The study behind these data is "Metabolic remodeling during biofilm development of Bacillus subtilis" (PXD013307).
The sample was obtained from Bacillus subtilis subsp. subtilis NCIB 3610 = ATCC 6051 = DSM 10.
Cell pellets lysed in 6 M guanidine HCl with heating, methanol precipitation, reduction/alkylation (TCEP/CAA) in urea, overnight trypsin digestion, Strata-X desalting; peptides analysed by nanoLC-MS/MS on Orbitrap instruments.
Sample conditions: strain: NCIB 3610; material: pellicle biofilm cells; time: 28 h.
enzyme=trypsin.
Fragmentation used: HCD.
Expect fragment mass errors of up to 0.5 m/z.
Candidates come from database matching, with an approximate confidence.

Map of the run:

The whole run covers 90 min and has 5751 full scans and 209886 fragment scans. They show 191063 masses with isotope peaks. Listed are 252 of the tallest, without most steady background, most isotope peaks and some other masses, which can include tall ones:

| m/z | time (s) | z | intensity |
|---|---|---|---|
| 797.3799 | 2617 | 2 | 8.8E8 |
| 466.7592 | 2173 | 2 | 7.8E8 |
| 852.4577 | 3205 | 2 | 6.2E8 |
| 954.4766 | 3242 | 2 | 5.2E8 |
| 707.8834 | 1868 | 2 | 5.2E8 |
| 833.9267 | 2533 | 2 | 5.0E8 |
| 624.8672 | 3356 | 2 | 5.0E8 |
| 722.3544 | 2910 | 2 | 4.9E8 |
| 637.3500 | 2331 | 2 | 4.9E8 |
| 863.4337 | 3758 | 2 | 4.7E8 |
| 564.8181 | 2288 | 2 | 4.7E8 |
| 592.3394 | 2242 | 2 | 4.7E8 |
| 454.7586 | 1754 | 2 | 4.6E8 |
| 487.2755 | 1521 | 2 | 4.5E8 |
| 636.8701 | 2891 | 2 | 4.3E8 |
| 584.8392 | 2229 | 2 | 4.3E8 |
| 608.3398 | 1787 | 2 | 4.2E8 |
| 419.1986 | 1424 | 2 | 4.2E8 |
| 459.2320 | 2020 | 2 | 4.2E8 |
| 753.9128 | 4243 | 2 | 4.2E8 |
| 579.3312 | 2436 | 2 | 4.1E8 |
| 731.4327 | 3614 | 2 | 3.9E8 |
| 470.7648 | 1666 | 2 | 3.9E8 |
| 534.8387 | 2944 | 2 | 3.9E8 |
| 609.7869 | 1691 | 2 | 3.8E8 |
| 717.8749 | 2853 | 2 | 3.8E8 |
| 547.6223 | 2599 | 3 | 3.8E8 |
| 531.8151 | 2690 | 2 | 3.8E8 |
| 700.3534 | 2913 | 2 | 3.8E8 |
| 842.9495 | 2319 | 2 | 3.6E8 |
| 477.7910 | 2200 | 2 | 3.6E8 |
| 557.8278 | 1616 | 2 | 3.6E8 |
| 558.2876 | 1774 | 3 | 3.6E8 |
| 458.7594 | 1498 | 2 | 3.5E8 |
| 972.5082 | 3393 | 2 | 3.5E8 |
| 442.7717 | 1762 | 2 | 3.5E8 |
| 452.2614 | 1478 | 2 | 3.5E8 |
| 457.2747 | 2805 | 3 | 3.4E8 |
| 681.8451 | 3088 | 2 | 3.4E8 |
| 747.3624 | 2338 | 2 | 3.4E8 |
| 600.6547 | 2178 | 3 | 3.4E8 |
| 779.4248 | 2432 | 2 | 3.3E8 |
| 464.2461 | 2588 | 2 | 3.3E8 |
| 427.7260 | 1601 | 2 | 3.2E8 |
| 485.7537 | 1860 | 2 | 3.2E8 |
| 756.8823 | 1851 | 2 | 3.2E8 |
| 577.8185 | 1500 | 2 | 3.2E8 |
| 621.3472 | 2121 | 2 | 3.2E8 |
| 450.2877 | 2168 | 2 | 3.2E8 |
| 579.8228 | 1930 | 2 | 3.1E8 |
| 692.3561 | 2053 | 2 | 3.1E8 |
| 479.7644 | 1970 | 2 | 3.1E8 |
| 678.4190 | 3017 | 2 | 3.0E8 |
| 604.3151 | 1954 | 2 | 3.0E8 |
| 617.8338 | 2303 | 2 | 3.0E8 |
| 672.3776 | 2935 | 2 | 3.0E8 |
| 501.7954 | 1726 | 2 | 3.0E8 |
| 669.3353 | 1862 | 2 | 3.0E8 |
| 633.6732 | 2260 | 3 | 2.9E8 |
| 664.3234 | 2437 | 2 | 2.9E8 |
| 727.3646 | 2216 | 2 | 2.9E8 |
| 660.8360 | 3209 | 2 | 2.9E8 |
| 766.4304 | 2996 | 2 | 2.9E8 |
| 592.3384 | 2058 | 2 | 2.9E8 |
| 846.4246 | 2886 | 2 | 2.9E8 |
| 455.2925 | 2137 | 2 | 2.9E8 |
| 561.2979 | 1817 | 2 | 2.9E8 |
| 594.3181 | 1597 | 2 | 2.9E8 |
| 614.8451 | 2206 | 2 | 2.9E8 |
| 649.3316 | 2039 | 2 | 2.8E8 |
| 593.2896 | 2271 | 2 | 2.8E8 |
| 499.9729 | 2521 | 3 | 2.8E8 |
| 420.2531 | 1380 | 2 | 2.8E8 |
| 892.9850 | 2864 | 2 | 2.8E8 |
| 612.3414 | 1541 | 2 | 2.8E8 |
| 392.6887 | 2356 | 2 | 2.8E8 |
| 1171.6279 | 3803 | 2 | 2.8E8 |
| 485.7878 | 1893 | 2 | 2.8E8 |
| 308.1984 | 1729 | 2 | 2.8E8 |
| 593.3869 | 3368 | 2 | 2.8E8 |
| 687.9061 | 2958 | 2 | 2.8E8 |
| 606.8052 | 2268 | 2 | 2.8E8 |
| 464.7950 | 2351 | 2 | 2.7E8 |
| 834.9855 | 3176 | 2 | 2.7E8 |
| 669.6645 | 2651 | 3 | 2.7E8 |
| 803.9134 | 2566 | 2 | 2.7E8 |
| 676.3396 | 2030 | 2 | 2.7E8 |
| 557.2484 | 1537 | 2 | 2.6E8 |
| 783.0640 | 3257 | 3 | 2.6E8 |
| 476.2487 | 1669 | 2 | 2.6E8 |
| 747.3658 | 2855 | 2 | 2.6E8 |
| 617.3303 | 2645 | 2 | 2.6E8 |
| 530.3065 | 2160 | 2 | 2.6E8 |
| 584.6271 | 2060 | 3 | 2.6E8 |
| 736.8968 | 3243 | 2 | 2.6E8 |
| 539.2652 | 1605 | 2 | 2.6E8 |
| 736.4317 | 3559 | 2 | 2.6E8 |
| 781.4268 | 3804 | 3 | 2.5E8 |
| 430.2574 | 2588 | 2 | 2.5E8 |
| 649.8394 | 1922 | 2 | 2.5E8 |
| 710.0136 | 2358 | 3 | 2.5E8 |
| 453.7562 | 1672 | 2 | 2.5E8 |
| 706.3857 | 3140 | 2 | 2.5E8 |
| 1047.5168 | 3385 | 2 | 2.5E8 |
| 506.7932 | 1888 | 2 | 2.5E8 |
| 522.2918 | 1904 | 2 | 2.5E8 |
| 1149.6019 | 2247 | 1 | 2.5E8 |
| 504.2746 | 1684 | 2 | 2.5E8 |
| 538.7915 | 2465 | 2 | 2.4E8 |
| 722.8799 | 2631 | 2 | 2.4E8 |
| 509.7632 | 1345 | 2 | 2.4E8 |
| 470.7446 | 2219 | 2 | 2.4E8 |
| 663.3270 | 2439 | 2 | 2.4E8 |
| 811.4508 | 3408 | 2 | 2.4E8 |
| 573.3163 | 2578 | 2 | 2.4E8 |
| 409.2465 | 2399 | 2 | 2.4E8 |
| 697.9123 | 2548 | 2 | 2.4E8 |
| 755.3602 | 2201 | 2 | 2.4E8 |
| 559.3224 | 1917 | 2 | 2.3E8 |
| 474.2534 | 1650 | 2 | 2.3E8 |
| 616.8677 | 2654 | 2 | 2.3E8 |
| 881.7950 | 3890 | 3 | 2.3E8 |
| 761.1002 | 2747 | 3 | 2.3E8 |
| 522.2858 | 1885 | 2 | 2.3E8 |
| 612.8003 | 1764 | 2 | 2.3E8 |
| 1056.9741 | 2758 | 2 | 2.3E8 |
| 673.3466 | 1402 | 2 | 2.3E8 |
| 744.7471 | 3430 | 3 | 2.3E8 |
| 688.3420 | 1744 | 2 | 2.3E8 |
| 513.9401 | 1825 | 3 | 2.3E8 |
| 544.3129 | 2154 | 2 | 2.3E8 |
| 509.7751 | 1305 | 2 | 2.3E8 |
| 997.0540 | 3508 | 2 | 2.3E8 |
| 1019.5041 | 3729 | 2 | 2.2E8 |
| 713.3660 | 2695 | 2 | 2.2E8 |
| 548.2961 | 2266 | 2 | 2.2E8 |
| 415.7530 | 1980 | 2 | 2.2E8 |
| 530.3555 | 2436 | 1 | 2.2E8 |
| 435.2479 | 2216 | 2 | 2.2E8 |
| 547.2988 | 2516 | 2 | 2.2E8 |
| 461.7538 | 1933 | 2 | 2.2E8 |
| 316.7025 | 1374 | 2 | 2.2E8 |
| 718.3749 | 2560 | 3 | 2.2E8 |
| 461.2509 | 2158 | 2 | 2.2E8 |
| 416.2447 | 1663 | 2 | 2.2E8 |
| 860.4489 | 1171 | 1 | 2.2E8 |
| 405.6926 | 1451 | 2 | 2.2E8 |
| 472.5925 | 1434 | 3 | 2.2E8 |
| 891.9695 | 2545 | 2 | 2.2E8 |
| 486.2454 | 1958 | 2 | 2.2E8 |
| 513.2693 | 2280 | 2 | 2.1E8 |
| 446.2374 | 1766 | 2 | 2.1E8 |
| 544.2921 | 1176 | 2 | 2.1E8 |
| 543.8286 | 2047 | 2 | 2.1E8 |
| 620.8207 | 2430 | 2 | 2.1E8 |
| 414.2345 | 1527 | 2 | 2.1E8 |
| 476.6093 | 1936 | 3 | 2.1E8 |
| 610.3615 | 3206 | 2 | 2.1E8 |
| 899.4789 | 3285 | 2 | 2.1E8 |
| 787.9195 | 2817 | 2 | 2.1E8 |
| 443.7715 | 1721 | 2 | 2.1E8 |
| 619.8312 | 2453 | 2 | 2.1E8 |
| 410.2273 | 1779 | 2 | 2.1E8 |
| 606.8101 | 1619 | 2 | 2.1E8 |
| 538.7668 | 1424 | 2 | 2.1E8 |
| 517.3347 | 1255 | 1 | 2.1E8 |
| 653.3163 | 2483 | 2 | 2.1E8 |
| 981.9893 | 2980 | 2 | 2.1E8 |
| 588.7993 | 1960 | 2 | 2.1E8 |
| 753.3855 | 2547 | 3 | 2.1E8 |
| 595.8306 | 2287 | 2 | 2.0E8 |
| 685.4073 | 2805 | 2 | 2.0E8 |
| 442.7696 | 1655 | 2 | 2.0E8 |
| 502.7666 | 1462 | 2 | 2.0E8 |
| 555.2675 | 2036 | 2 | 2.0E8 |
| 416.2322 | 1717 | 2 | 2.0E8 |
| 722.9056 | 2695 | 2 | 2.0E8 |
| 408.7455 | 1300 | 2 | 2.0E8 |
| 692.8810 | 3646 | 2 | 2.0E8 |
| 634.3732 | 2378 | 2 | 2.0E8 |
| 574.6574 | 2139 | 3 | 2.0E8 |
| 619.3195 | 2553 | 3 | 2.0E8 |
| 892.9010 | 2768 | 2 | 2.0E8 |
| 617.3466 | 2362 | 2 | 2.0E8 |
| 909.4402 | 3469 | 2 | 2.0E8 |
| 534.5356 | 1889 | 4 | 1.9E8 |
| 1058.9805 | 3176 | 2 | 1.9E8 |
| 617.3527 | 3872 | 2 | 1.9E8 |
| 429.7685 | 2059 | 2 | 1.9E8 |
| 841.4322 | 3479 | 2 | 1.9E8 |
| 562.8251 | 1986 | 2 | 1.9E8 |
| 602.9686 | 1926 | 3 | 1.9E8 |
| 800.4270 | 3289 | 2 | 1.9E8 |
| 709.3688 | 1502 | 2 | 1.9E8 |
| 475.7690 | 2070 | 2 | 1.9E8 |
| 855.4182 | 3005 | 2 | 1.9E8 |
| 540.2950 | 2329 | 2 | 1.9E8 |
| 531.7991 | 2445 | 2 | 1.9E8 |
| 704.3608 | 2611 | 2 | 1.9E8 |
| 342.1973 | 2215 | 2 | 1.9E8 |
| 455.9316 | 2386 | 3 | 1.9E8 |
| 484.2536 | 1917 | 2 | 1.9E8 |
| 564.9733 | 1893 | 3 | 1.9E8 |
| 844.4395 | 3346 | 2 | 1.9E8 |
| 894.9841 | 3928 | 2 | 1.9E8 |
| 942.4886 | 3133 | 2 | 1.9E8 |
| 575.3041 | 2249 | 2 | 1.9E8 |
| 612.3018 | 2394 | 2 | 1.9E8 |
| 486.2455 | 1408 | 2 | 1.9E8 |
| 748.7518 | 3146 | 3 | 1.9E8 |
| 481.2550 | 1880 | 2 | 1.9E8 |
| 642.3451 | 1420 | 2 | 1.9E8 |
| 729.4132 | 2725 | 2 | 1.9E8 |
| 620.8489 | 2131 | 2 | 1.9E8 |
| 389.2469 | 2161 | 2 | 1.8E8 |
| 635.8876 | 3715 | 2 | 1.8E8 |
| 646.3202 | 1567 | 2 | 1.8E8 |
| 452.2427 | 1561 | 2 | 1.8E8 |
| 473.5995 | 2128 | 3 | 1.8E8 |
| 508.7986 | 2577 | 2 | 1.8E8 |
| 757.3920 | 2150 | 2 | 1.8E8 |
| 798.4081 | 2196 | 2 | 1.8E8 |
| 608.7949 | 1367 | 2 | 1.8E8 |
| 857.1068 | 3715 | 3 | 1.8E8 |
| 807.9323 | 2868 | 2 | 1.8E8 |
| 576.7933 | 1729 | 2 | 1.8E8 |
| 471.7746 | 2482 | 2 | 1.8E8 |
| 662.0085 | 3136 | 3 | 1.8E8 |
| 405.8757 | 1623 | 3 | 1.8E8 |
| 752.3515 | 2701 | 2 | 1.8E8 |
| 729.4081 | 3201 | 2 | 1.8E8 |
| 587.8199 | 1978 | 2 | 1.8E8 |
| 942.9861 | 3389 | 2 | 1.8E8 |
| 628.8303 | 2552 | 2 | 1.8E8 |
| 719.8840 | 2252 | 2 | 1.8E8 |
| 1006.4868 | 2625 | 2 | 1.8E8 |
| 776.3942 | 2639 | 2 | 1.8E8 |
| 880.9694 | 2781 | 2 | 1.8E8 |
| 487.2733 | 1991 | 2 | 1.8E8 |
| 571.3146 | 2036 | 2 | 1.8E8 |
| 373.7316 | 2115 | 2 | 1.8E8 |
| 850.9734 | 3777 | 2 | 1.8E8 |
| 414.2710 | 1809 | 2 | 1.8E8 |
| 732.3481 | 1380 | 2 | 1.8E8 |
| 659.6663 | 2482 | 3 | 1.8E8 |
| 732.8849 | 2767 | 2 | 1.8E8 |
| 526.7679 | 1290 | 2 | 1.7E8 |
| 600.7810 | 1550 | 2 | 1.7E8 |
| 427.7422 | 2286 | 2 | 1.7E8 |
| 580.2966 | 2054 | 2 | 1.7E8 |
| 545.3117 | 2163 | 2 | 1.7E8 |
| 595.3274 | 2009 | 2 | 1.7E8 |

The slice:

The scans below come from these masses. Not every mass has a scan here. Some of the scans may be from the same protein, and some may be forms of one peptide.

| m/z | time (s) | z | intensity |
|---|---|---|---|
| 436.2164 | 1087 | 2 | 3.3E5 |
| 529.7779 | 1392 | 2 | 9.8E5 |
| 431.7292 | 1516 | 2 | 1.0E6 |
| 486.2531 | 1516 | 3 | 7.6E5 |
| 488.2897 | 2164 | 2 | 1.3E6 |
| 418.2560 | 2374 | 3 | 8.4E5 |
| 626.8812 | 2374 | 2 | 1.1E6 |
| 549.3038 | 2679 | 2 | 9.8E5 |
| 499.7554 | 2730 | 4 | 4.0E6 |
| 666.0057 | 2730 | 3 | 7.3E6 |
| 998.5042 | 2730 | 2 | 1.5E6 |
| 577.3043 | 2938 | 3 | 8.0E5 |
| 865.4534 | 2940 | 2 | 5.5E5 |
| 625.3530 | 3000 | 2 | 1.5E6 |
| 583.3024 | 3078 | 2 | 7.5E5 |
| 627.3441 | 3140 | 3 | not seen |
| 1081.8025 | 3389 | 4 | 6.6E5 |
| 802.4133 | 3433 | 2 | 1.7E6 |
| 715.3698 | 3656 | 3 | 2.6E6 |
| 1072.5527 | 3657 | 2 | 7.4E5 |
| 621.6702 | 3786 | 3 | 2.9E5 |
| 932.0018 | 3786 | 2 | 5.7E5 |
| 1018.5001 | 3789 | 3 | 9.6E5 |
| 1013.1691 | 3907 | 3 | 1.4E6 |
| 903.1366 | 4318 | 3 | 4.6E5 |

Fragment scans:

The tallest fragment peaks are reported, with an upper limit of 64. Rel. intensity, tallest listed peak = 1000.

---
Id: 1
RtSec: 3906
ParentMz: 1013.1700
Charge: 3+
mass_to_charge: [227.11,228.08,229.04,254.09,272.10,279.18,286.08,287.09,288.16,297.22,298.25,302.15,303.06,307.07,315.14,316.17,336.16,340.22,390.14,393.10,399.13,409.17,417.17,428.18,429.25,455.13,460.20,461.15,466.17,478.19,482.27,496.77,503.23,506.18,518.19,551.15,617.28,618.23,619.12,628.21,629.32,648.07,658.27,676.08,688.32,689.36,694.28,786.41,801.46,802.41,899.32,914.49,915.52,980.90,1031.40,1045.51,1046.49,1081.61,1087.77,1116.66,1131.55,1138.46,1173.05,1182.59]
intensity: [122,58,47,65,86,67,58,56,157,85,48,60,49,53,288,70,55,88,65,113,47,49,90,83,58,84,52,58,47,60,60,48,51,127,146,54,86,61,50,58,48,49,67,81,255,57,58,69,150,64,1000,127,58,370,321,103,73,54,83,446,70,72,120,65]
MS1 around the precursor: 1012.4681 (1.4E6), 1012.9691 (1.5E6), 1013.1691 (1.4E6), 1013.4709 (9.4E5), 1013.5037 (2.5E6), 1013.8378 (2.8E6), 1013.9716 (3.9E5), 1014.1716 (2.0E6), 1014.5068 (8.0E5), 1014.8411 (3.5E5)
Leading candidate: GMIGGYDLGLTYPELDC(cam)HMLIAVTELR 99%
Source protein: Probable glycine dehydrogenase (decarboxylating) subunit 1 (gcvPA, P54376)
Annotated peaks: 288.16: y2, 302.15: b3, 417.17: y3, 518.19: y4, 551.15: a6, 617.28: y5, 688.32: y6, 689.36: y6 isotope, 694.28: b7, 801.46: y7, 802.41: y7 isotope, 899.32: y15++, 914.49: y8, 915.52: y8 isotope, 980.90: y16++, 1031.40: y17++, 1045.51: y9, 1046.49: y9 isotope, 1087.77: y18++, 1173.05: y20++, 1182.59: y10

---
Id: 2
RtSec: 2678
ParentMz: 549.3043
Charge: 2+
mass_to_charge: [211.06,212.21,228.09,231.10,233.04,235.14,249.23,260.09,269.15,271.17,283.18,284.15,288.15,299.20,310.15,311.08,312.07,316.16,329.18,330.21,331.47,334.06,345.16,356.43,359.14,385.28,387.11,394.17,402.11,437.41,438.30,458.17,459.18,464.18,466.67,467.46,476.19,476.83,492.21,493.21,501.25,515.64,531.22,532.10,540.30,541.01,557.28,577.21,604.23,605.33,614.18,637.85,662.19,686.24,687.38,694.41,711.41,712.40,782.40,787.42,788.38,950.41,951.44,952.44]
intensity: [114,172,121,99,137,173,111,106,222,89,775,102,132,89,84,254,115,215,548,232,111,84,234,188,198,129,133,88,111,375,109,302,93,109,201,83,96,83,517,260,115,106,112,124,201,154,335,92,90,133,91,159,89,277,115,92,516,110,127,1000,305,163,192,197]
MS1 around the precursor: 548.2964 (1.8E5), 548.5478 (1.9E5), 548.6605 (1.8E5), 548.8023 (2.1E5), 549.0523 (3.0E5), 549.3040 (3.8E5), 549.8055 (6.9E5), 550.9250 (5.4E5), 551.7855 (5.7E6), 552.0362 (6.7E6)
Leading candidate: FYTEVLGLR 99%
Source protein: Putative ring-cleaving dioxygenase MhqE (mhqE, O34543)
Annotated peaks: 283.18: a2, 288.15: y2, 311.08: b2, 345.16: y3, 394.17: b3-H2O or y7++, 458.17: y4, 459.18: y4 isotope, 557.28: y5, 686.24: y6, 687.38: y6 isotope, 787.42: y7, 788.38: y7 isotope, 950.41: y8

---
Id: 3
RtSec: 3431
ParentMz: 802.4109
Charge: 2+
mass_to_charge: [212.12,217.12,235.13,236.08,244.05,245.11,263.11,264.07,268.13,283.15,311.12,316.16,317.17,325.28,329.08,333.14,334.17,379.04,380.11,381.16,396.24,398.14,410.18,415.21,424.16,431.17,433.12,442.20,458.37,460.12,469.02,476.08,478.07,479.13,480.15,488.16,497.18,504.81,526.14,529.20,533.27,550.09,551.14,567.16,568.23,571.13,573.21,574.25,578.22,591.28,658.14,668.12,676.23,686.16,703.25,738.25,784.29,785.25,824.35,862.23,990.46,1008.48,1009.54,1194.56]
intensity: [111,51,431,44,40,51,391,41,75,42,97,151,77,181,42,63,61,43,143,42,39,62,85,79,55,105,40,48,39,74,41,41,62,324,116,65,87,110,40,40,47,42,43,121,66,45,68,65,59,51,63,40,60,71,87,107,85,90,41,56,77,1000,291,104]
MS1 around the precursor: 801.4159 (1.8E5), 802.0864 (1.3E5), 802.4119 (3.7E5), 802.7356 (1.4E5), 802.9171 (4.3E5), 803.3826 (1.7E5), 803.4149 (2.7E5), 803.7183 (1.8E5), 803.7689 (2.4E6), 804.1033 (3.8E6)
Leading candidate: VYFSVPSGSLSFWK 99%
Source protein: Putative ring-cleaving dioxygenase MhqE (mhqE, O34543)
Annotated peaks: 235.13: a2, 245.11: b2-H2O, 263.11: b2, 316.16: y2-NH3, 333.14: y2, 410.18: b3, 479.13: b4-H2O, 497.18: b4, 504.81: y9++, 567.16: y4, 578.22: b5-H2O, 824.35: y7, 990.46: y9-H2O, 1008.48: y9, 1009.54: y9 isotope, 1194.56: y11

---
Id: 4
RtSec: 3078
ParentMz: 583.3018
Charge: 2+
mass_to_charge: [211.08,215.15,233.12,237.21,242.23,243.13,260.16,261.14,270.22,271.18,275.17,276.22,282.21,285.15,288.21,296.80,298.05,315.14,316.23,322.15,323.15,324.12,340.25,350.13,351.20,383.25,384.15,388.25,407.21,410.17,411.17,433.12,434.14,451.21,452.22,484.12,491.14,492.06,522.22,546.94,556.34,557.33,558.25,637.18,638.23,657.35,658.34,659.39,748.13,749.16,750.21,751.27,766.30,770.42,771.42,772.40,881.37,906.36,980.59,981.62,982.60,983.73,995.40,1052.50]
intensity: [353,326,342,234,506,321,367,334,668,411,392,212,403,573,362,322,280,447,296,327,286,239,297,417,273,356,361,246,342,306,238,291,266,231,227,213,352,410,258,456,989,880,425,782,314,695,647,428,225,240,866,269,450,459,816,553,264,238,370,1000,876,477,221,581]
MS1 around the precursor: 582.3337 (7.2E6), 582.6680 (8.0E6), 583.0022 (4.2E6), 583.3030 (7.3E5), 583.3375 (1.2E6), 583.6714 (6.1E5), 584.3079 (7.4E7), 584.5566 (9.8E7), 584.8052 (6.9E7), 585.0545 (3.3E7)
Leading candidate: LGNMIDDFLK 90%
Source protein: UPF0754 membrane protein YheB (yheB, O07543)
Annotated peaks: 260.16: y2, 285.15: b3, 388.25: a4, 407.21: y3, 522.22: y4, 637.18: y5, 638.23: y5 isotope, 750.21: y6, 751.27: y6 isotope, 881.37: y7, 906.36: b8, 995.40: y8, 1052.50: y9

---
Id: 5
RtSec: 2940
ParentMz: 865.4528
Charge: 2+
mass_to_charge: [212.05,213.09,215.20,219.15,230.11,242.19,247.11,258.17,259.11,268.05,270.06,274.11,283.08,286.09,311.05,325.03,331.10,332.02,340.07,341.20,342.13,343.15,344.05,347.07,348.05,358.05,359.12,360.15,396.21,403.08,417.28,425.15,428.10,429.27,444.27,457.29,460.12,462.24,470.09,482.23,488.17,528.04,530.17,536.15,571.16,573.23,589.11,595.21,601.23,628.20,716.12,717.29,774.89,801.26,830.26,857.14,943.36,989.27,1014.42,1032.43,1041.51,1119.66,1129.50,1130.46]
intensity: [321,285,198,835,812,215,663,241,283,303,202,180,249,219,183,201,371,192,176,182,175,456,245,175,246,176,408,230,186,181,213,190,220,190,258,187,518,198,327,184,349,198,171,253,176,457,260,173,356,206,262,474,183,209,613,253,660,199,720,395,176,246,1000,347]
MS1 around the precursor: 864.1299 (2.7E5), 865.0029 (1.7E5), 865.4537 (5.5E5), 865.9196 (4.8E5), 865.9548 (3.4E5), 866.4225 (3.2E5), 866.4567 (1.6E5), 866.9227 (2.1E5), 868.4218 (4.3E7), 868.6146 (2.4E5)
Leading candidate: TKEEIDALIQELGDR 99%
Source protein: Probable glycine dehydrogenase (decarboxylating) subunit 1 (gcvPA, P54376)
Annotated peaks: 212.05: b2-H2O, 230.11: b2, 331.10: a3, 347.07: y3, 359.12: b3, 460.12: y4, 470.09: b4-H2O, 488.17: b4, 573.23: a5, 589.11: y5, 601.23: b5, 716.12: b6, 717.29: y6, 830.26: y7, 943.36: y8, 1014.42: y9, 1129.50: y10, 1130.46: y10 isotope

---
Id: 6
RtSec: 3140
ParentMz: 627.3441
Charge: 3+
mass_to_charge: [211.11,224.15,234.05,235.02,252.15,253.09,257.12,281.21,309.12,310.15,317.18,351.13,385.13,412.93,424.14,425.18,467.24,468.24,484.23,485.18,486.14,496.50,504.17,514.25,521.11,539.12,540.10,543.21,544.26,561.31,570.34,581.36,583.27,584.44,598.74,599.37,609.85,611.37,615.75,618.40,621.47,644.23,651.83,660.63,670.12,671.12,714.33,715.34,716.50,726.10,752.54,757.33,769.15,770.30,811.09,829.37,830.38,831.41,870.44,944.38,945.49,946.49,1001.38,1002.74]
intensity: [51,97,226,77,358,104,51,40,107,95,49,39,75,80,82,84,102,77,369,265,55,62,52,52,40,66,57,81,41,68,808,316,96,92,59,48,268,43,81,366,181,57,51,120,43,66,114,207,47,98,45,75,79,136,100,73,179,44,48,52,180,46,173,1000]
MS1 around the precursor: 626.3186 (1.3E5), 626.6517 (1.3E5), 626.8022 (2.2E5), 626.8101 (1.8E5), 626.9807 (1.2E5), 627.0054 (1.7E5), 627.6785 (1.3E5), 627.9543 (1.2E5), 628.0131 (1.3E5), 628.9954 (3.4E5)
Leading candidate: QMGLMVVNHLLTPEGIK 99%
Source protein: UPF0754 membrane protein YheB (yheB, O07543)
Annotated peaks: 484.23: y13+++, 543.21: y5 or b5-H2O, 609.85: b11-H2O++, 621.47: prec-H2O+++, 644.23: y6, 660.63: y12++ or b12-H2O++, 726.10: y13++, 757.33: y7, 811.09: b15++ or y15++, 870.44: y8

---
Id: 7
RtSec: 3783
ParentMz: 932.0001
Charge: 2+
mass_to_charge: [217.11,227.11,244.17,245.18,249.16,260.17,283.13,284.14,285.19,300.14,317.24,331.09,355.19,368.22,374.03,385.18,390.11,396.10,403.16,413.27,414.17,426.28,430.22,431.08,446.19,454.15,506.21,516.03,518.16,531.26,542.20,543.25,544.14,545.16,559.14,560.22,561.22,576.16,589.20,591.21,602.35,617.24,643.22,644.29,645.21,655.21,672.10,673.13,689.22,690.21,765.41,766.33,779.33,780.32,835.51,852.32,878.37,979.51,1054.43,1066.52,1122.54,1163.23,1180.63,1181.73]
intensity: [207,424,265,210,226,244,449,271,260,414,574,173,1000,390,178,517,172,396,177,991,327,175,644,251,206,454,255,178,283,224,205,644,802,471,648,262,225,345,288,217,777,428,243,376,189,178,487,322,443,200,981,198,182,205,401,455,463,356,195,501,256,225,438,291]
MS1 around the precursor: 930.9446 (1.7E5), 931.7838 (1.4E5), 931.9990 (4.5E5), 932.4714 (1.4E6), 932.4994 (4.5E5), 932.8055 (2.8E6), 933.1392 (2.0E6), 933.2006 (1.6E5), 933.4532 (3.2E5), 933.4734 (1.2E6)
Leading candidate: (pyro)-QMGLMVVNHLLTPEGIK 99%
Source protein: UPF0754 membrane protein YheB (yheB, O07543)
Annotated peaks: 260.17: y2, 283.13: b3-NH3, 300.14: b3, 317.24: y3, 396.10: b4-NH3, 413.27: b4, 414.17: b4 isotope, 446.19: y4, 543.25: y5, 544.14: b5, 643.22: b6, 644.29: y6, 645.21: y6 isotope

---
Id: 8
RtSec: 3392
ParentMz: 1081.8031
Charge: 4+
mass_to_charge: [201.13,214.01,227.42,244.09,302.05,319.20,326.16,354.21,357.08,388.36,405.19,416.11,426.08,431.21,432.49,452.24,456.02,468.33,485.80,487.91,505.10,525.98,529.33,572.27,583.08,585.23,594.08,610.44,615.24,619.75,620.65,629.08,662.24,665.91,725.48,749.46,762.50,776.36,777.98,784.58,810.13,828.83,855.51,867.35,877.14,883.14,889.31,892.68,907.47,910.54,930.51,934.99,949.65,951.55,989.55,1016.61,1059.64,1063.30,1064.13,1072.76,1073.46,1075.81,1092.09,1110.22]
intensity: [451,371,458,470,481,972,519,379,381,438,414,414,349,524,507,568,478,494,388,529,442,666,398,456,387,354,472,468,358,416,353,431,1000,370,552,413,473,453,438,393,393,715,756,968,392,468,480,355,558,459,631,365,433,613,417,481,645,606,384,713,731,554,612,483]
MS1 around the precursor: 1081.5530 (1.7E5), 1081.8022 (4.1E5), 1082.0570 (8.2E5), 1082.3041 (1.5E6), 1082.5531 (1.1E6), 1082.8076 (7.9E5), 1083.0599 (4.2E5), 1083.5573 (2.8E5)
Leading candidate: not identified

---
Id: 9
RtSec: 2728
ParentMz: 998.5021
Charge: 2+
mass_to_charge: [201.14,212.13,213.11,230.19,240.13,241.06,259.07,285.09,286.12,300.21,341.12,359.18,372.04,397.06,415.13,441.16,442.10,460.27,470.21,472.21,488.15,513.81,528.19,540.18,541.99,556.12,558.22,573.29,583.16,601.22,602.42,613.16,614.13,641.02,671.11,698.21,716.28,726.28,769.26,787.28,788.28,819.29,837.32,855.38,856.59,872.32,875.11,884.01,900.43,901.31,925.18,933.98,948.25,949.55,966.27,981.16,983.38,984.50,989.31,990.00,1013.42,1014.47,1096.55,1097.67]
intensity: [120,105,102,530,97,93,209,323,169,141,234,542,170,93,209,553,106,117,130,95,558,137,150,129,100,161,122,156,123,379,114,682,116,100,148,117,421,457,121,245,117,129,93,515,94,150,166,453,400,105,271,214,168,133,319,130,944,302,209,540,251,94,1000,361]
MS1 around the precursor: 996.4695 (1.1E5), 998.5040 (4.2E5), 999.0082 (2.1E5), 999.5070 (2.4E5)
Compared with scan 5, this peptide measures about 266.10 Da heavier. Shared peaks include scan 5's b2, b3, b4, b5 and b6. Shifted by that mass: scan 5's y3 to 613.16 (y5 here), y4 to 726.28 (y6 here), y5 to 855.38 (y7 here), y6 to 983.38 (y8 here), y7 to 1096.55 (y9 here).
Leading candidate: TKEEIDALIQELGDRHE 99%
Source protein: Probable glycine dehydrogenase (decarboxylating) subunit 1 (gcvPA, P54376)
Annotated peaks: 212.13: b2-H2O, 230.19: b2, 285.09: y2, 341.12: b3-H2O, 359.18: b3, 441.16: y3, 442.10: y3 isotope, 460.27: a4, 470.21: b4-H2O, 488.15: b4, 556.12: y4, 573.29: a5, 583.16: b5-H2O, 601.22: b5, 602.42: b5 isotope, 613.16: y5, 614.13: y5 isotope, 641.02: y11++, 698.21: b6-H2O or y12++, 716.28: b6, 726.28: y6, 769.26: b7-H2O, 787.28: b7, 788.28: b7 isotope, 837.32: y7-H2O, 855.38: y7, 884.01: y15++, 900.43: b8, 901.31: b8 isotope, 983.38: y8, 984.50: y8 isotope, 989.31: prec-H2O++, 1013.42: b9, 1014.47: b9 isotope, 1096.55: y9, 1097.67: y9 isotope

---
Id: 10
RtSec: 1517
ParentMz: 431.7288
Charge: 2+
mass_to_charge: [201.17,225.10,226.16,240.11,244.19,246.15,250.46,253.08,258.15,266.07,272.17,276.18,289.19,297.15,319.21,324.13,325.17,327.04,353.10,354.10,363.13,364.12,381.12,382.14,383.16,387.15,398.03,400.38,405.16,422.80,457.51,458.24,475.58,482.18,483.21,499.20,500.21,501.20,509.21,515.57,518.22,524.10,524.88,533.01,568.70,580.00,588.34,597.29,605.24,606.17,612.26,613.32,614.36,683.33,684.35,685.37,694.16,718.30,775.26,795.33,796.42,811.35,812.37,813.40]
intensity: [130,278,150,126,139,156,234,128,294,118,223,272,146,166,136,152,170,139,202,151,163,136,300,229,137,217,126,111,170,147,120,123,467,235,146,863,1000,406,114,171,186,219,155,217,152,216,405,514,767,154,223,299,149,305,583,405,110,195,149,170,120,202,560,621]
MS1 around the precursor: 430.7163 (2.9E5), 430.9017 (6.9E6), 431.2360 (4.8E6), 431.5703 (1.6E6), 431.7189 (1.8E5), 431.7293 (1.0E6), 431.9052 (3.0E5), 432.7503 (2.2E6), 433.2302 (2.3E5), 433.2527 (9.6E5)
Leading candidate: SGLSLEEK 99%
Source protein: Putative ring-cleaving dioxygenase MhqE (mhqE, O34543)
Annotated peaks: 240.11: b3-H2O, 258.15: b3, 276.18: y2, 405.16: y3, 422.80: prec-H2O++, 458.24: b5, 518.22: y4, 605.24: y5, 606.17: y5 isotope, 718.30: y6, 775.26: y7

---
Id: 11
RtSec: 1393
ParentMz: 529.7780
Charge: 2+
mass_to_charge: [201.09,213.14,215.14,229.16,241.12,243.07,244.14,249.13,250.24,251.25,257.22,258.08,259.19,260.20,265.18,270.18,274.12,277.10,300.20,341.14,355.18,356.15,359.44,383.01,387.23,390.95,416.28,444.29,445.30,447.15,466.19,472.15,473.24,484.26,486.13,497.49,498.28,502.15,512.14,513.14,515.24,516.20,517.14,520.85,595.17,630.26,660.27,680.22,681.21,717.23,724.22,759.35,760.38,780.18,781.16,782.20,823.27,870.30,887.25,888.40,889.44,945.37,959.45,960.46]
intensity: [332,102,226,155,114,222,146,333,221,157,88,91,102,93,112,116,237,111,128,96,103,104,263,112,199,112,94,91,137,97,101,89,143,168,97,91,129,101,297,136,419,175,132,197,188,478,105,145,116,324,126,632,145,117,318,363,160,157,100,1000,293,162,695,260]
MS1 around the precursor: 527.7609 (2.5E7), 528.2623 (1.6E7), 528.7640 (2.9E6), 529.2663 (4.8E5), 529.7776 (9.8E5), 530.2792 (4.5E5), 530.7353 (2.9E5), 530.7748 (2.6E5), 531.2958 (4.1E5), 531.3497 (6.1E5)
Leading candidate: VAEEDQIVR 99%
Source protein: Putative ring-cleaving dioxygenase MhqE (mhqE, O34543)
Annotated peaks: 258.08: y4++, 274.12: y2, 300.20: b3, 387.23: y3, 498.28: y4-NH3, 515.24: y4, 516.20: y4 isotope, 520.85: prec-H2O++, 630.26: y5, 759.35: y6, 760.38: y6 isotope, 888.40: y7, 889.44: y7 isotope, 959.45: y8, 960.46: y8 isotope

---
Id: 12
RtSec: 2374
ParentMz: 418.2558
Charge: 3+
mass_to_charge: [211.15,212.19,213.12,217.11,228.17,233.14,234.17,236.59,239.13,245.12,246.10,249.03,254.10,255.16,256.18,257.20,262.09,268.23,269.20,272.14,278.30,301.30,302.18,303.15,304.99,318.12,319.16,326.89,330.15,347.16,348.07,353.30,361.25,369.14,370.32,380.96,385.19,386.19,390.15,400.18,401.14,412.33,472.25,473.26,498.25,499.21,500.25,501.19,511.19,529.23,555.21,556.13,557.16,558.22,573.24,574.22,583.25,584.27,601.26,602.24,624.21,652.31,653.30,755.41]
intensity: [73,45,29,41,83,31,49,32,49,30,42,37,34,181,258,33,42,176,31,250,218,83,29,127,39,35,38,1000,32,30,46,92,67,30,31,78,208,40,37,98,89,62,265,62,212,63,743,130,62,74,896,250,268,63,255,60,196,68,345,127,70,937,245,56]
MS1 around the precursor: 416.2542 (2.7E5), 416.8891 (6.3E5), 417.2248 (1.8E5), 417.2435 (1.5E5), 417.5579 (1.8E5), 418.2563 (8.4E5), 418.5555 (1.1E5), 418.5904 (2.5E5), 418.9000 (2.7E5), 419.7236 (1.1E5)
Leading candidate: RVPFTPGLIPR 99%
Source protein: UPF0754 membrane protein YheB (yheB, O07543)
Annotated peaks: 228.17: a2, 239.13: b2-NH3, 254.10: y2-H2O, 255.16: y2-NH3, 256.18: b2, 272.14: y2, 278.30: y5++, 301.30: b5++, 326.89: y6++, 353.30: b3, 385.19: y3, 386.19: y3 isotope, 472.25: a4, 498.25: y4, 500.25: b4, 501.19: b4 isotope, 555.21: y5, 556.13: y5 isotope, 583.25: b5-H2O, 601.26: b5, 602.24: b5 isotope, 652.31: y6, 653.30: y6 isotope, 755.41: b7

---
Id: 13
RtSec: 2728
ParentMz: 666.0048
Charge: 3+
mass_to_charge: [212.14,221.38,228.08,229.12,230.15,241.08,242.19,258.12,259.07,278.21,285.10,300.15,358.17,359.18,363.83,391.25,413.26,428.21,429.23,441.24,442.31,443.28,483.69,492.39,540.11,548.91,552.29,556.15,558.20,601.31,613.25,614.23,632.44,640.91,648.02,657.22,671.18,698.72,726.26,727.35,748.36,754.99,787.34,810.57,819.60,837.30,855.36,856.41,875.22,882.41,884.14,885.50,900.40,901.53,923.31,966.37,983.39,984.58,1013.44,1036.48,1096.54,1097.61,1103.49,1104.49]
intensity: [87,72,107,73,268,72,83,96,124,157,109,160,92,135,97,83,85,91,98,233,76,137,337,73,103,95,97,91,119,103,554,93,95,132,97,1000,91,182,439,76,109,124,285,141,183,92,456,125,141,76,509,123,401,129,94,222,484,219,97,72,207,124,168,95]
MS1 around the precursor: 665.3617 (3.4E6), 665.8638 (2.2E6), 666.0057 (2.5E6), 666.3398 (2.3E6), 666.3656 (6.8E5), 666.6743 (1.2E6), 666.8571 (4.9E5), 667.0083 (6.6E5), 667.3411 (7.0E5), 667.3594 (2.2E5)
The same neutral mass as scan 9, at another charge and at about the same time. Recurring here: scan 9's y4, y5, y6, y7, y8, y9, y11++ and y15++.
Leading candidate: TKEEIDALIQELGDRHE 99%
Source protein: Probable glycine dehydrogenase (decarboxylating) subunit 1 (gcvPA, P54376)
Annotated peaks: 212.14: b2-H2O, 221.38: y3++, 230.15: b2, 285.10: y2, 359.18: b3, 363.83: y6++, 441.24: y3, 442.31: y3 isotope, 492.39: y8++, 548.91: y9++, 556.15: y4, 601.31: b5, 613.25: y5, 614.23: y5 isotope, 640.91: y11++, 726.26: y6, 727.35: y6 isotope, 754.99: y13++, 787.34: b7, 819.60: y14++, 855.36: y7, 882.41: b8-H2O, 884.14: y15++, 900.40: b8, 901.53: b8 isotope, 966.37: y8-NH3, 983.39: y8, 984.58: y8 isotope, 1013.44: b9, 1096.54: y9, 1097.61: y9 isotope

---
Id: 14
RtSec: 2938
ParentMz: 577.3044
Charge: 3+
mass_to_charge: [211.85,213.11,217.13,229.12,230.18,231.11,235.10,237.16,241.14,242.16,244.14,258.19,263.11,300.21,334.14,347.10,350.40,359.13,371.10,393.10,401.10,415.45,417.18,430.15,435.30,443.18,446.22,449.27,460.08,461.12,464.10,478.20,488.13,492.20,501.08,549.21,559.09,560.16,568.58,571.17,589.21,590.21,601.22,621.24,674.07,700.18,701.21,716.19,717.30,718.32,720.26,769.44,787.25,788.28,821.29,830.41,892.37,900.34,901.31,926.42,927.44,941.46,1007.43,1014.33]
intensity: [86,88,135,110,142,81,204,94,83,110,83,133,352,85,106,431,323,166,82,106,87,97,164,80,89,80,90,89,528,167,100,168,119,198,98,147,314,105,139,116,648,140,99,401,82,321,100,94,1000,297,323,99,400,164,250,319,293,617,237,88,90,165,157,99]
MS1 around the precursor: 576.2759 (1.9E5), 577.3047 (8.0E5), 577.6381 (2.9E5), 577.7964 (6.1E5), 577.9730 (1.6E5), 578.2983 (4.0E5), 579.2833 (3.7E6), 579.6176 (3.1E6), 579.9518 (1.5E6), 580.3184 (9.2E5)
Same neutral mass as scan 5, at another charge and at about the same time. The peaks in common include scan 5's b4, b5, b6, y3, y4, y5, y6 and y7.
Leading candidate: TKEEIDALIQELGDR 99%
Source protein: Probable glycine dehydrogenase (decarboxylating) subunit 1 (gcvPA, P54376)
Annotated peaks: 230.18: b2, 347.10: y3, 359.13: b3, 443.18: y4-NH3, 460.08: y4, 461.12: y4 isotope, 488.13: b4, 589.21: y5, 590.21: y5 isotope, 601.22: b5, 716.19: b6, 717.30: y6, 718.32: y6 isotope, 787.25: b7, 788.28: b7 isotope, 830.41: y7, 900.34: b8, 901.31: b8 isotope, 926.42: y8-NH3

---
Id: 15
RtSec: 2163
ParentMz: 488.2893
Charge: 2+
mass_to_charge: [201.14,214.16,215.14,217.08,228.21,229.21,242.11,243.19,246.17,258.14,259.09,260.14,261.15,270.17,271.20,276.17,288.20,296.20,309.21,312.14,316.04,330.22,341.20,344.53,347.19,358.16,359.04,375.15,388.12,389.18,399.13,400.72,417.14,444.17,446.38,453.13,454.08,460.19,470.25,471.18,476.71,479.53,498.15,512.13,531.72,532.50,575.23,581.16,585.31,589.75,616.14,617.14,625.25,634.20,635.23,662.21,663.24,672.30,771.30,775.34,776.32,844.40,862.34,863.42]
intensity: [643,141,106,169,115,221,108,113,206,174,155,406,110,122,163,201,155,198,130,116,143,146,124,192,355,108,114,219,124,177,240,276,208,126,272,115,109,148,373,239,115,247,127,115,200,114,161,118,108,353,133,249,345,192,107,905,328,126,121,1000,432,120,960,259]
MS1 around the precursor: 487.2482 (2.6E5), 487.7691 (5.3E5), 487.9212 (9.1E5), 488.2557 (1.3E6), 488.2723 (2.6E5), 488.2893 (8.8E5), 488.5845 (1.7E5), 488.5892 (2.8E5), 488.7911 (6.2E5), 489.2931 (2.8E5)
Leading candidate: LSLSEVTVK 99%
Source protein: UPF0754 membrane protein YheB (yheB, O07543)
Annotated peaks: 201.14: b2, 228.21: y2-H2O, 246.17: y2, 296.20: b3-H2O, 347.19: y3, 446.38: y4, 479.53: prec-H2O++, 575.23: y5, 662.21: y6, 663.24: y6 isotope, 775.34: y7, 776.32: y7 isotope, 862.34: y8, 863.42: y8 isotope

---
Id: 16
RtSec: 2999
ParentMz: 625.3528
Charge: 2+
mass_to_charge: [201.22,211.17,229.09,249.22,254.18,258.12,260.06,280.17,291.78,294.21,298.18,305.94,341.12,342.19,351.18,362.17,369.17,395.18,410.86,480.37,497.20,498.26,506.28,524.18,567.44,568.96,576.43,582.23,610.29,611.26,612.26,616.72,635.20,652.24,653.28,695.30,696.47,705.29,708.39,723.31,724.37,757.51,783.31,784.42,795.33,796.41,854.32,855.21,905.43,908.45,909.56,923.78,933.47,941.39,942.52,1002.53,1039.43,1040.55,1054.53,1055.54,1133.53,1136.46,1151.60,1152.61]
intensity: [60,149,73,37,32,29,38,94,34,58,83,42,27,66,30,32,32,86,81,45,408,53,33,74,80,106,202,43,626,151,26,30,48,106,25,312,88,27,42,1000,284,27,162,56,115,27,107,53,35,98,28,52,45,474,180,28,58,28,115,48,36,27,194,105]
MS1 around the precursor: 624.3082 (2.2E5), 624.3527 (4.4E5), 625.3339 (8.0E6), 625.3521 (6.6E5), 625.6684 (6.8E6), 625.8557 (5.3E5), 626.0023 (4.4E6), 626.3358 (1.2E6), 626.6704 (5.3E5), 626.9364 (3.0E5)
Leading candidate: IPMISGYILSR 90%
Source protein: UPF0754 membrane protein YheB (yheB, O07543)
Annotated peaks: 211.17: b2, 342.19: b3, 524.18: b5-H2O, 568.96: y10++, 708.39: y6, 795.33: y7, 796.41: y7 isotope, 908.45: y8, 909.56: y8 isotope, 1039.43: y9, 1040.55: y9 isotope, 1136.46: y10

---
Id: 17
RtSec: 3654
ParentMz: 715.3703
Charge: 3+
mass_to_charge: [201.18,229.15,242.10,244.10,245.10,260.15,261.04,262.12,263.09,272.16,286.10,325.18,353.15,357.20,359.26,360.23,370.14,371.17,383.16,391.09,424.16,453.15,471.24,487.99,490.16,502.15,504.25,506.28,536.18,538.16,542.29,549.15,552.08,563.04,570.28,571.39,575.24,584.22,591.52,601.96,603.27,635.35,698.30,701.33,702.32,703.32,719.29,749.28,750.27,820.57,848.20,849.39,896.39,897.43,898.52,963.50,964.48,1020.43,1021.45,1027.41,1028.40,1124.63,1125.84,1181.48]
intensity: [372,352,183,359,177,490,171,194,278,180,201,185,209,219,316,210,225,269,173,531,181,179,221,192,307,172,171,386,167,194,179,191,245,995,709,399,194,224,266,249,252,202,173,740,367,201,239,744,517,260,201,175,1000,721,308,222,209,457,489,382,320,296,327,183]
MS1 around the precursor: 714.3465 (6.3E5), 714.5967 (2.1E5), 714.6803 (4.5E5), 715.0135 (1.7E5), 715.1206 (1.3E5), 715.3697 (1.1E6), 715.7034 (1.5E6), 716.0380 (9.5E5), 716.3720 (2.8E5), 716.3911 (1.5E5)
Leading candidate: KAGLTVMFDGPMFNEFVIK 99%
Source protein: Probable glycine dehydrogenase (decarboxylating) subunit 1 (gcvPA, P54376)
Annotated peaks: 229.15: a3, 242.10: y2-H2O, 260.15: y2, 286.10: b6++, 353.15: b4-NH3, 359.26: y3, 370.14: b4, 453.15: b5-H2O, 471.24: b5, 506.28: y4, 542.29: a6, 563.04: y9++, 570.28: b6, 591.52: y10++, 635.35: y5, 698.30: b13++, 701.33: b7, 702.32: b7 isotope, 749.28: y6, 896.39: y7, 897.43: y7 isotope, 963.50: b9, 1020.43: b10, 1027.41: y8, 1124.63: y9, 1181.48: y10

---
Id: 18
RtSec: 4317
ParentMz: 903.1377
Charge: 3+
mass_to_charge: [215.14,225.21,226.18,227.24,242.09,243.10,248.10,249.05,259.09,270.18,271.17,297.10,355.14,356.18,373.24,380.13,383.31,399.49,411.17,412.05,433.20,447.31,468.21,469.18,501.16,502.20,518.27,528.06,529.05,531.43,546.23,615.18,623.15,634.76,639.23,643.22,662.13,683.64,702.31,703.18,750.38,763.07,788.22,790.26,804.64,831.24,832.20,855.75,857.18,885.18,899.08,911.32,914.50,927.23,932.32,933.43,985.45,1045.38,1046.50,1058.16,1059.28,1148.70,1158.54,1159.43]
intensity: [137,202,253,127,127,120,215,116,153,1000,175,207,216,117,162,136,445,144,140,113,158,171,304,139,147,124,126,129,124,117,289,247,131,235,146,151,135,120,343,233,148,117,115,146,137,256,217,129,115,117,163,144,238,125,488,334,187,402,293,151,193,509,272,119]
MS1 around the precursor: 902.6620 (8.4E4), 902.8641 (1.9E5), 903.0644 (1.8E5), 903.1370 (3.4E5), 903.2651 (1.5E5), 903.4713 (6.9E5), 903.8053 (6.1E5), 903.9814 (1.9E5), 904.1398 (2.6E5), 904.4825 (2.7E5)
Leading candidate: GVLLYSYDPQATIQLLTESFGYTK 99%
Source protein: Putative ring-cleaving dioxygenase MhqE (mhqE, O34543)
Annotated peaks: 242.09: a3, 248.10: y2, 270.18: b3, 383.31: b4, 411.17: y3, 468.21: y4, 546.23: b5, 615.18: y5, 702.31: y6, 831.24: y7, 899.08: y16++, 911.32: b8, 932.32: y8, 933.43: y8 isotope, 1045.38: y9, 1046.50: y9 isotope, 1148.70: b21++, 1158.54: y10, 1159.43: y10 isotope

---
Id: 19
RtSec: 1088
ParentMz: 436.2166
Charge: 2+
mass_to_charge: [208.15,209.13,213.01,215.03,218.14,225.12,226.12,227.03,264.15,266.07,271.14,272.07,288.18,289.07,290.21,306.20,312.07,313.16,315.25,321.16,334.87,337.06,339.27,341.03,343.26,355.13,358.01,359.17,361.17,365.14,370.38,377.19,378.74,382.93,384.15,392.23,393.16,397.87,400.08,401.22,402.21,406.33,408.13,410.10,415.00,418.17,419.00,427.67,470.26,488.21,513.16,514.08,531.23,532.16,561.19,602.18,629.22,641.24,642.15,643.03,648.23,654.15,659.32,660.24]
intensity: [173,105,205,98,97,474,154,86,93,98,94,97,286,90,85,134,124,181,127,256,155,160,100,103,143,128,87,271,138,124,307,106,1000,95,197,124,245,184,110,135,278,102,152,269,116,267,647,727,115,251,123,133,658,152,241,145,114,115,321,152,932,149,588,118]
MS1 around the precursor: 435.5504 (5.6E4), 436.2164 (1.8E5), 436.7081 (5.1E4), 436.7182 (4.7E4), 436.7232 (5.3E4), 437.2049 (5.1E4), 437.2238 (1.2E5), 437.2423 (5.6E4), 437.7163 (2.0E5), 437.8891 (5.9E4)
Leading candidate: DPQENLR 99%
Source protein: Putative ring-cleaving dioxygenase MhqE (mhqE, O34543)
Annotated peaks: 213.01: b2, 271.14: y2-NH3, 288.18: y2, 313.16: a3, 341.03: b3, 378.74: y6++, 402.21: y3, 427.67: prec-H2O++, 470.26: b4, 531.23: y4, 532.16: y4 isotope, 659.32: y5, 660.24: y5 isotope

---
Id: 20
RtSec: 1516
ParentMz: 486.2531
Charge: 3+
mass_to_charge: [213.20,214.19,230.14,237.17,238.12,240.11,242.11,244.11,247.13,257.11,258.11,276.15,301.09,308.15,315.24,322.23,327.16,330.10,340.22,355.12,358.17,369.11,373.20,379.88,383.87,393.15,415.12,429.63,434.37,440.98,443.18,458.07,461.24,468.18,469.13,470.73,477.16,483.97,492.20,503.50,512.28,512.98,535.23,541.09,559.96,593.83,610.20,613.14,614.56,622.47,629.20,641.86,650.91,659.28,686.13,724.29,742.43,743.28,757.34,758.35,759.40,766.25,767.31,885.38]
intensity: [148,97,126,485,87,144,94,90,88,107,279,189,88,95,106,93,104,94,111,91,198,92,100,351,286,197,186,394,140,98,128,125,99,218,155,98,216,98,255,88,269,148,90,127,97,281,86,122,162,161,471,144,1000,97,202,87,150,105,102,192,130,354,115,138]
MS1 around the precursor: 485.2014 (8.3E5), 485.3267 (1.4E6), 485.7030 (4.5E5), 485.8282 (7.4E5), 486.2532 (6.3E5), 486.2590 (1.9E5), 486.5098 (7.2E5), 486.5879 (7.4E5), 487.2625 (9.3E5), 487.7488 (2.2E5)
Leading candidate: GVGGYGTVHHVAFR 99%
Source protein: Putative ring-cleaving dioxygenase MhqE (mhqE, O34543)
Annotated peaks: 322.23: y2, 393.15: y3, 483.97: y8++, 492.20: y4, 512.28: y9++, 593.83: y10++, 622.47: y11++, 629.20: y5, 641.86: b13++ or y12-H2O++, 650.91: y12++, 766.25: y6, 767.31: y6 isotope

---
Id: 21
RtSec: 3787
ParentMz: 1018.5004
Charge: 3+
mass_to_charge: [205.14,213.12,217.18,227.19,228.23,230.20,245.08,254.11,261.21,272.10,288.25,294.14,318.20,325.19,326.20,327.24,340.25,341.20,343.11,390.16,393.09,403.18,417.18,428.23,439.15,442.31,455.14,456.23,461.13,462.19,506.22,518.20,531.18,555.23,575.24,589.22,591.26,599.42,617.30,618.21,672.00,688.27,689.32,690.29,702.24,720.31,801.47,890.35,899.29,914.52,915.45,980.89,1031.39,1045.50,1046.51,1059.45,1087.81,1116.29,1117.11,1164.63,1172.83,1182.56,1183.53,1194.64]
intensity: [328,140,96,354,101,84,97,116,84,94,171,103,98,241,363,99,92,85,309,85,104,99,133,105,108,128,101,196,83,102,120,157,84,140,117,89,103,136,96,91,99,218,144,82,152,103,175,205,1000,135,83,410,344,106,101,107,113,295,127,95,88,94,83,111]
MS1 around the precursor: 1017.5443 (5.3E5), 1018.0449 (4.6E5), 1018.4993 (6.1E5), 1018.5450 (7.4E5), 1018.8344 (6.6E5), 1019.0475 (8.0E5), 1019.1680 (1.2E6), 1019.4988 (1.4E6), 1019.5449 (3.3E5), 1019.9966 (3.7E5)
Against scan 1, this peptide measures about 15.99 Da heavier. Shared peaks include that scan's y8, y9, y10, y15++, y16++, y17++, y18++ and y20++. Moved by the same mass: scan 1's b3 to 318.20.
Leading candidate: GM(ox)IGGYDLGLTYPELDC(cam)HMLIAVTELR 99%
Source protein: Probable glycine dehydrogenase (decarboxylating) subunit 1 (gcvPA, P54376)
Annotated peaks: 205.14: b2, 288.25: y2, 318.20: b3, 417.18: y3, 518.20: y4, 617.30: y5, 672.00: y11++, 688.27: y6, 801.47: y7, 899.29: y15++, 914.52: y8, 915.45: y8 isotope, 980.89: y16++, 1031.39: y17++, 1045.50: y9, 1087.81: y18++, 1116.29: y19++, 1164.63: y10-H2O, 1172.83: y20++, 1182.56: y10

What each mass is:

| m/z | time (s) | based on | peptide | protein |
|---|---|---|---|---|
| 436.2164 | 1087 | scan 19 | DPQENLR | mhqE |
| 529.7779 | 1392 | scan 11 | VAEEDQIVR | mhqE |
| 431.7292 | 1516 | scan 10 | SGLSLEEK | mhqE |
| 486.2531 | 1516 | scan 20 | GVGGYGTVHHVAFR | mhqE |
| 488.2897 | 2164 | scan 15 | LSLSEVTVK | yheB |
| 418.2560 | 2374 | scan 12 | RVPFTPGLIPR | yheB |
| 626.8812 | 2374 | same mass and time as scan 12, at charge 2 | RVPFTPGLIPR | yheB |
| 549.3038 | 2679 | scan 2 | FYTEVLGLR | mhqE |
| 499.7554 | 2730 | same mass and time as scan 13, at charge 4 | TKEEIDALIQELGDRHE | gcvPA |
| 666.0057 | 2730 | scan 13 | TKEEIDALIQELGDRHE | gcvPA |
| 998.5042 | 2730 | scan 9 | TKEEIDALIQELGDRHE | gcvPA |
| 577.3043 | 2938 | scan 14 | TKEEIDALIQELGDR | gcvPA |
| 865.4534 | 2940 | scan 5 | TKEEIDALIQELGDR | gcvPA |
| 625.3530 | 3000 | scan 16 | IPMISGYILSR | yheB |
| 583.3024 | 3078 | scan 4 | LGNMIDDFLK | yheB |
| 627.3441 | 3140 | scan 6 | QMGLMVVNHLLTPEGIK | yheB |
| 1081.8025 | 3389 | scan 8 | not assigned | - |
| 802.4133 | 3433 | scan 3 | VYFSVPSGSLSFWK | mhqE |
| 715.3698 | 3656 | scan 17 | KAGLTVMFDGPMFNEFVIK | gcvPA |
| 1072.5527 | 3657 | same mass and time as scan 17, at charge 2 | KAGLTVMFDGPMFNEFVIK | gcvPA |
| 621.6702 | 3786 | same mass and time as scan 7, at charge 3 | (pyro)-QMGLMVVNHLLTPEGIK | yheB |
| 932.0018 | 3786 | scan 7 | (pyro)-QMGLMVVNHLLTPEGIK | yheB |
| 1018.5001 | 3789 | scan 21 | GM(ox)IGGYDLGLTYPELDC(cam)HMLIAVTELR | gcvPA |
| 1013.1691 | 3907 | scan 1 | GMIGGYDLGLTYPELDC(cam)HMLIAVTELR | gcvPA |
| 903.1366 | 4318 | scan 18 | GVLLYSYDPQATIQLLTESFGYTK | mhqE |

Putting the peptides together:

- Scans 1, 5, 9, 13, 14, 17 and 21: 4 peptides of Probable glycine dehydrogenase (decarboxylating) subunit 1 (gcvPA, P54376). These scans cover residues 371-389 and 405-448 of its 448 residues.
- Scans 2, 3, 10, 11, 18, 19 and 20: 7 peptides of Putative ring-cleaving dioxygenase MhqE (mhqE, O34543). These scans cover residues 15-30, 80-93, 99-106, 153-185 and 206-219 of its 303 residues.
- Scans 4, 6, 7, 12, 15 and 16: 5 peptides of UPF0754 membrane protein YheB (yheB, O07543). These scans cover residues 42-52, 60-76, 99-107, 162-172 and 186-195 of its 377 residues.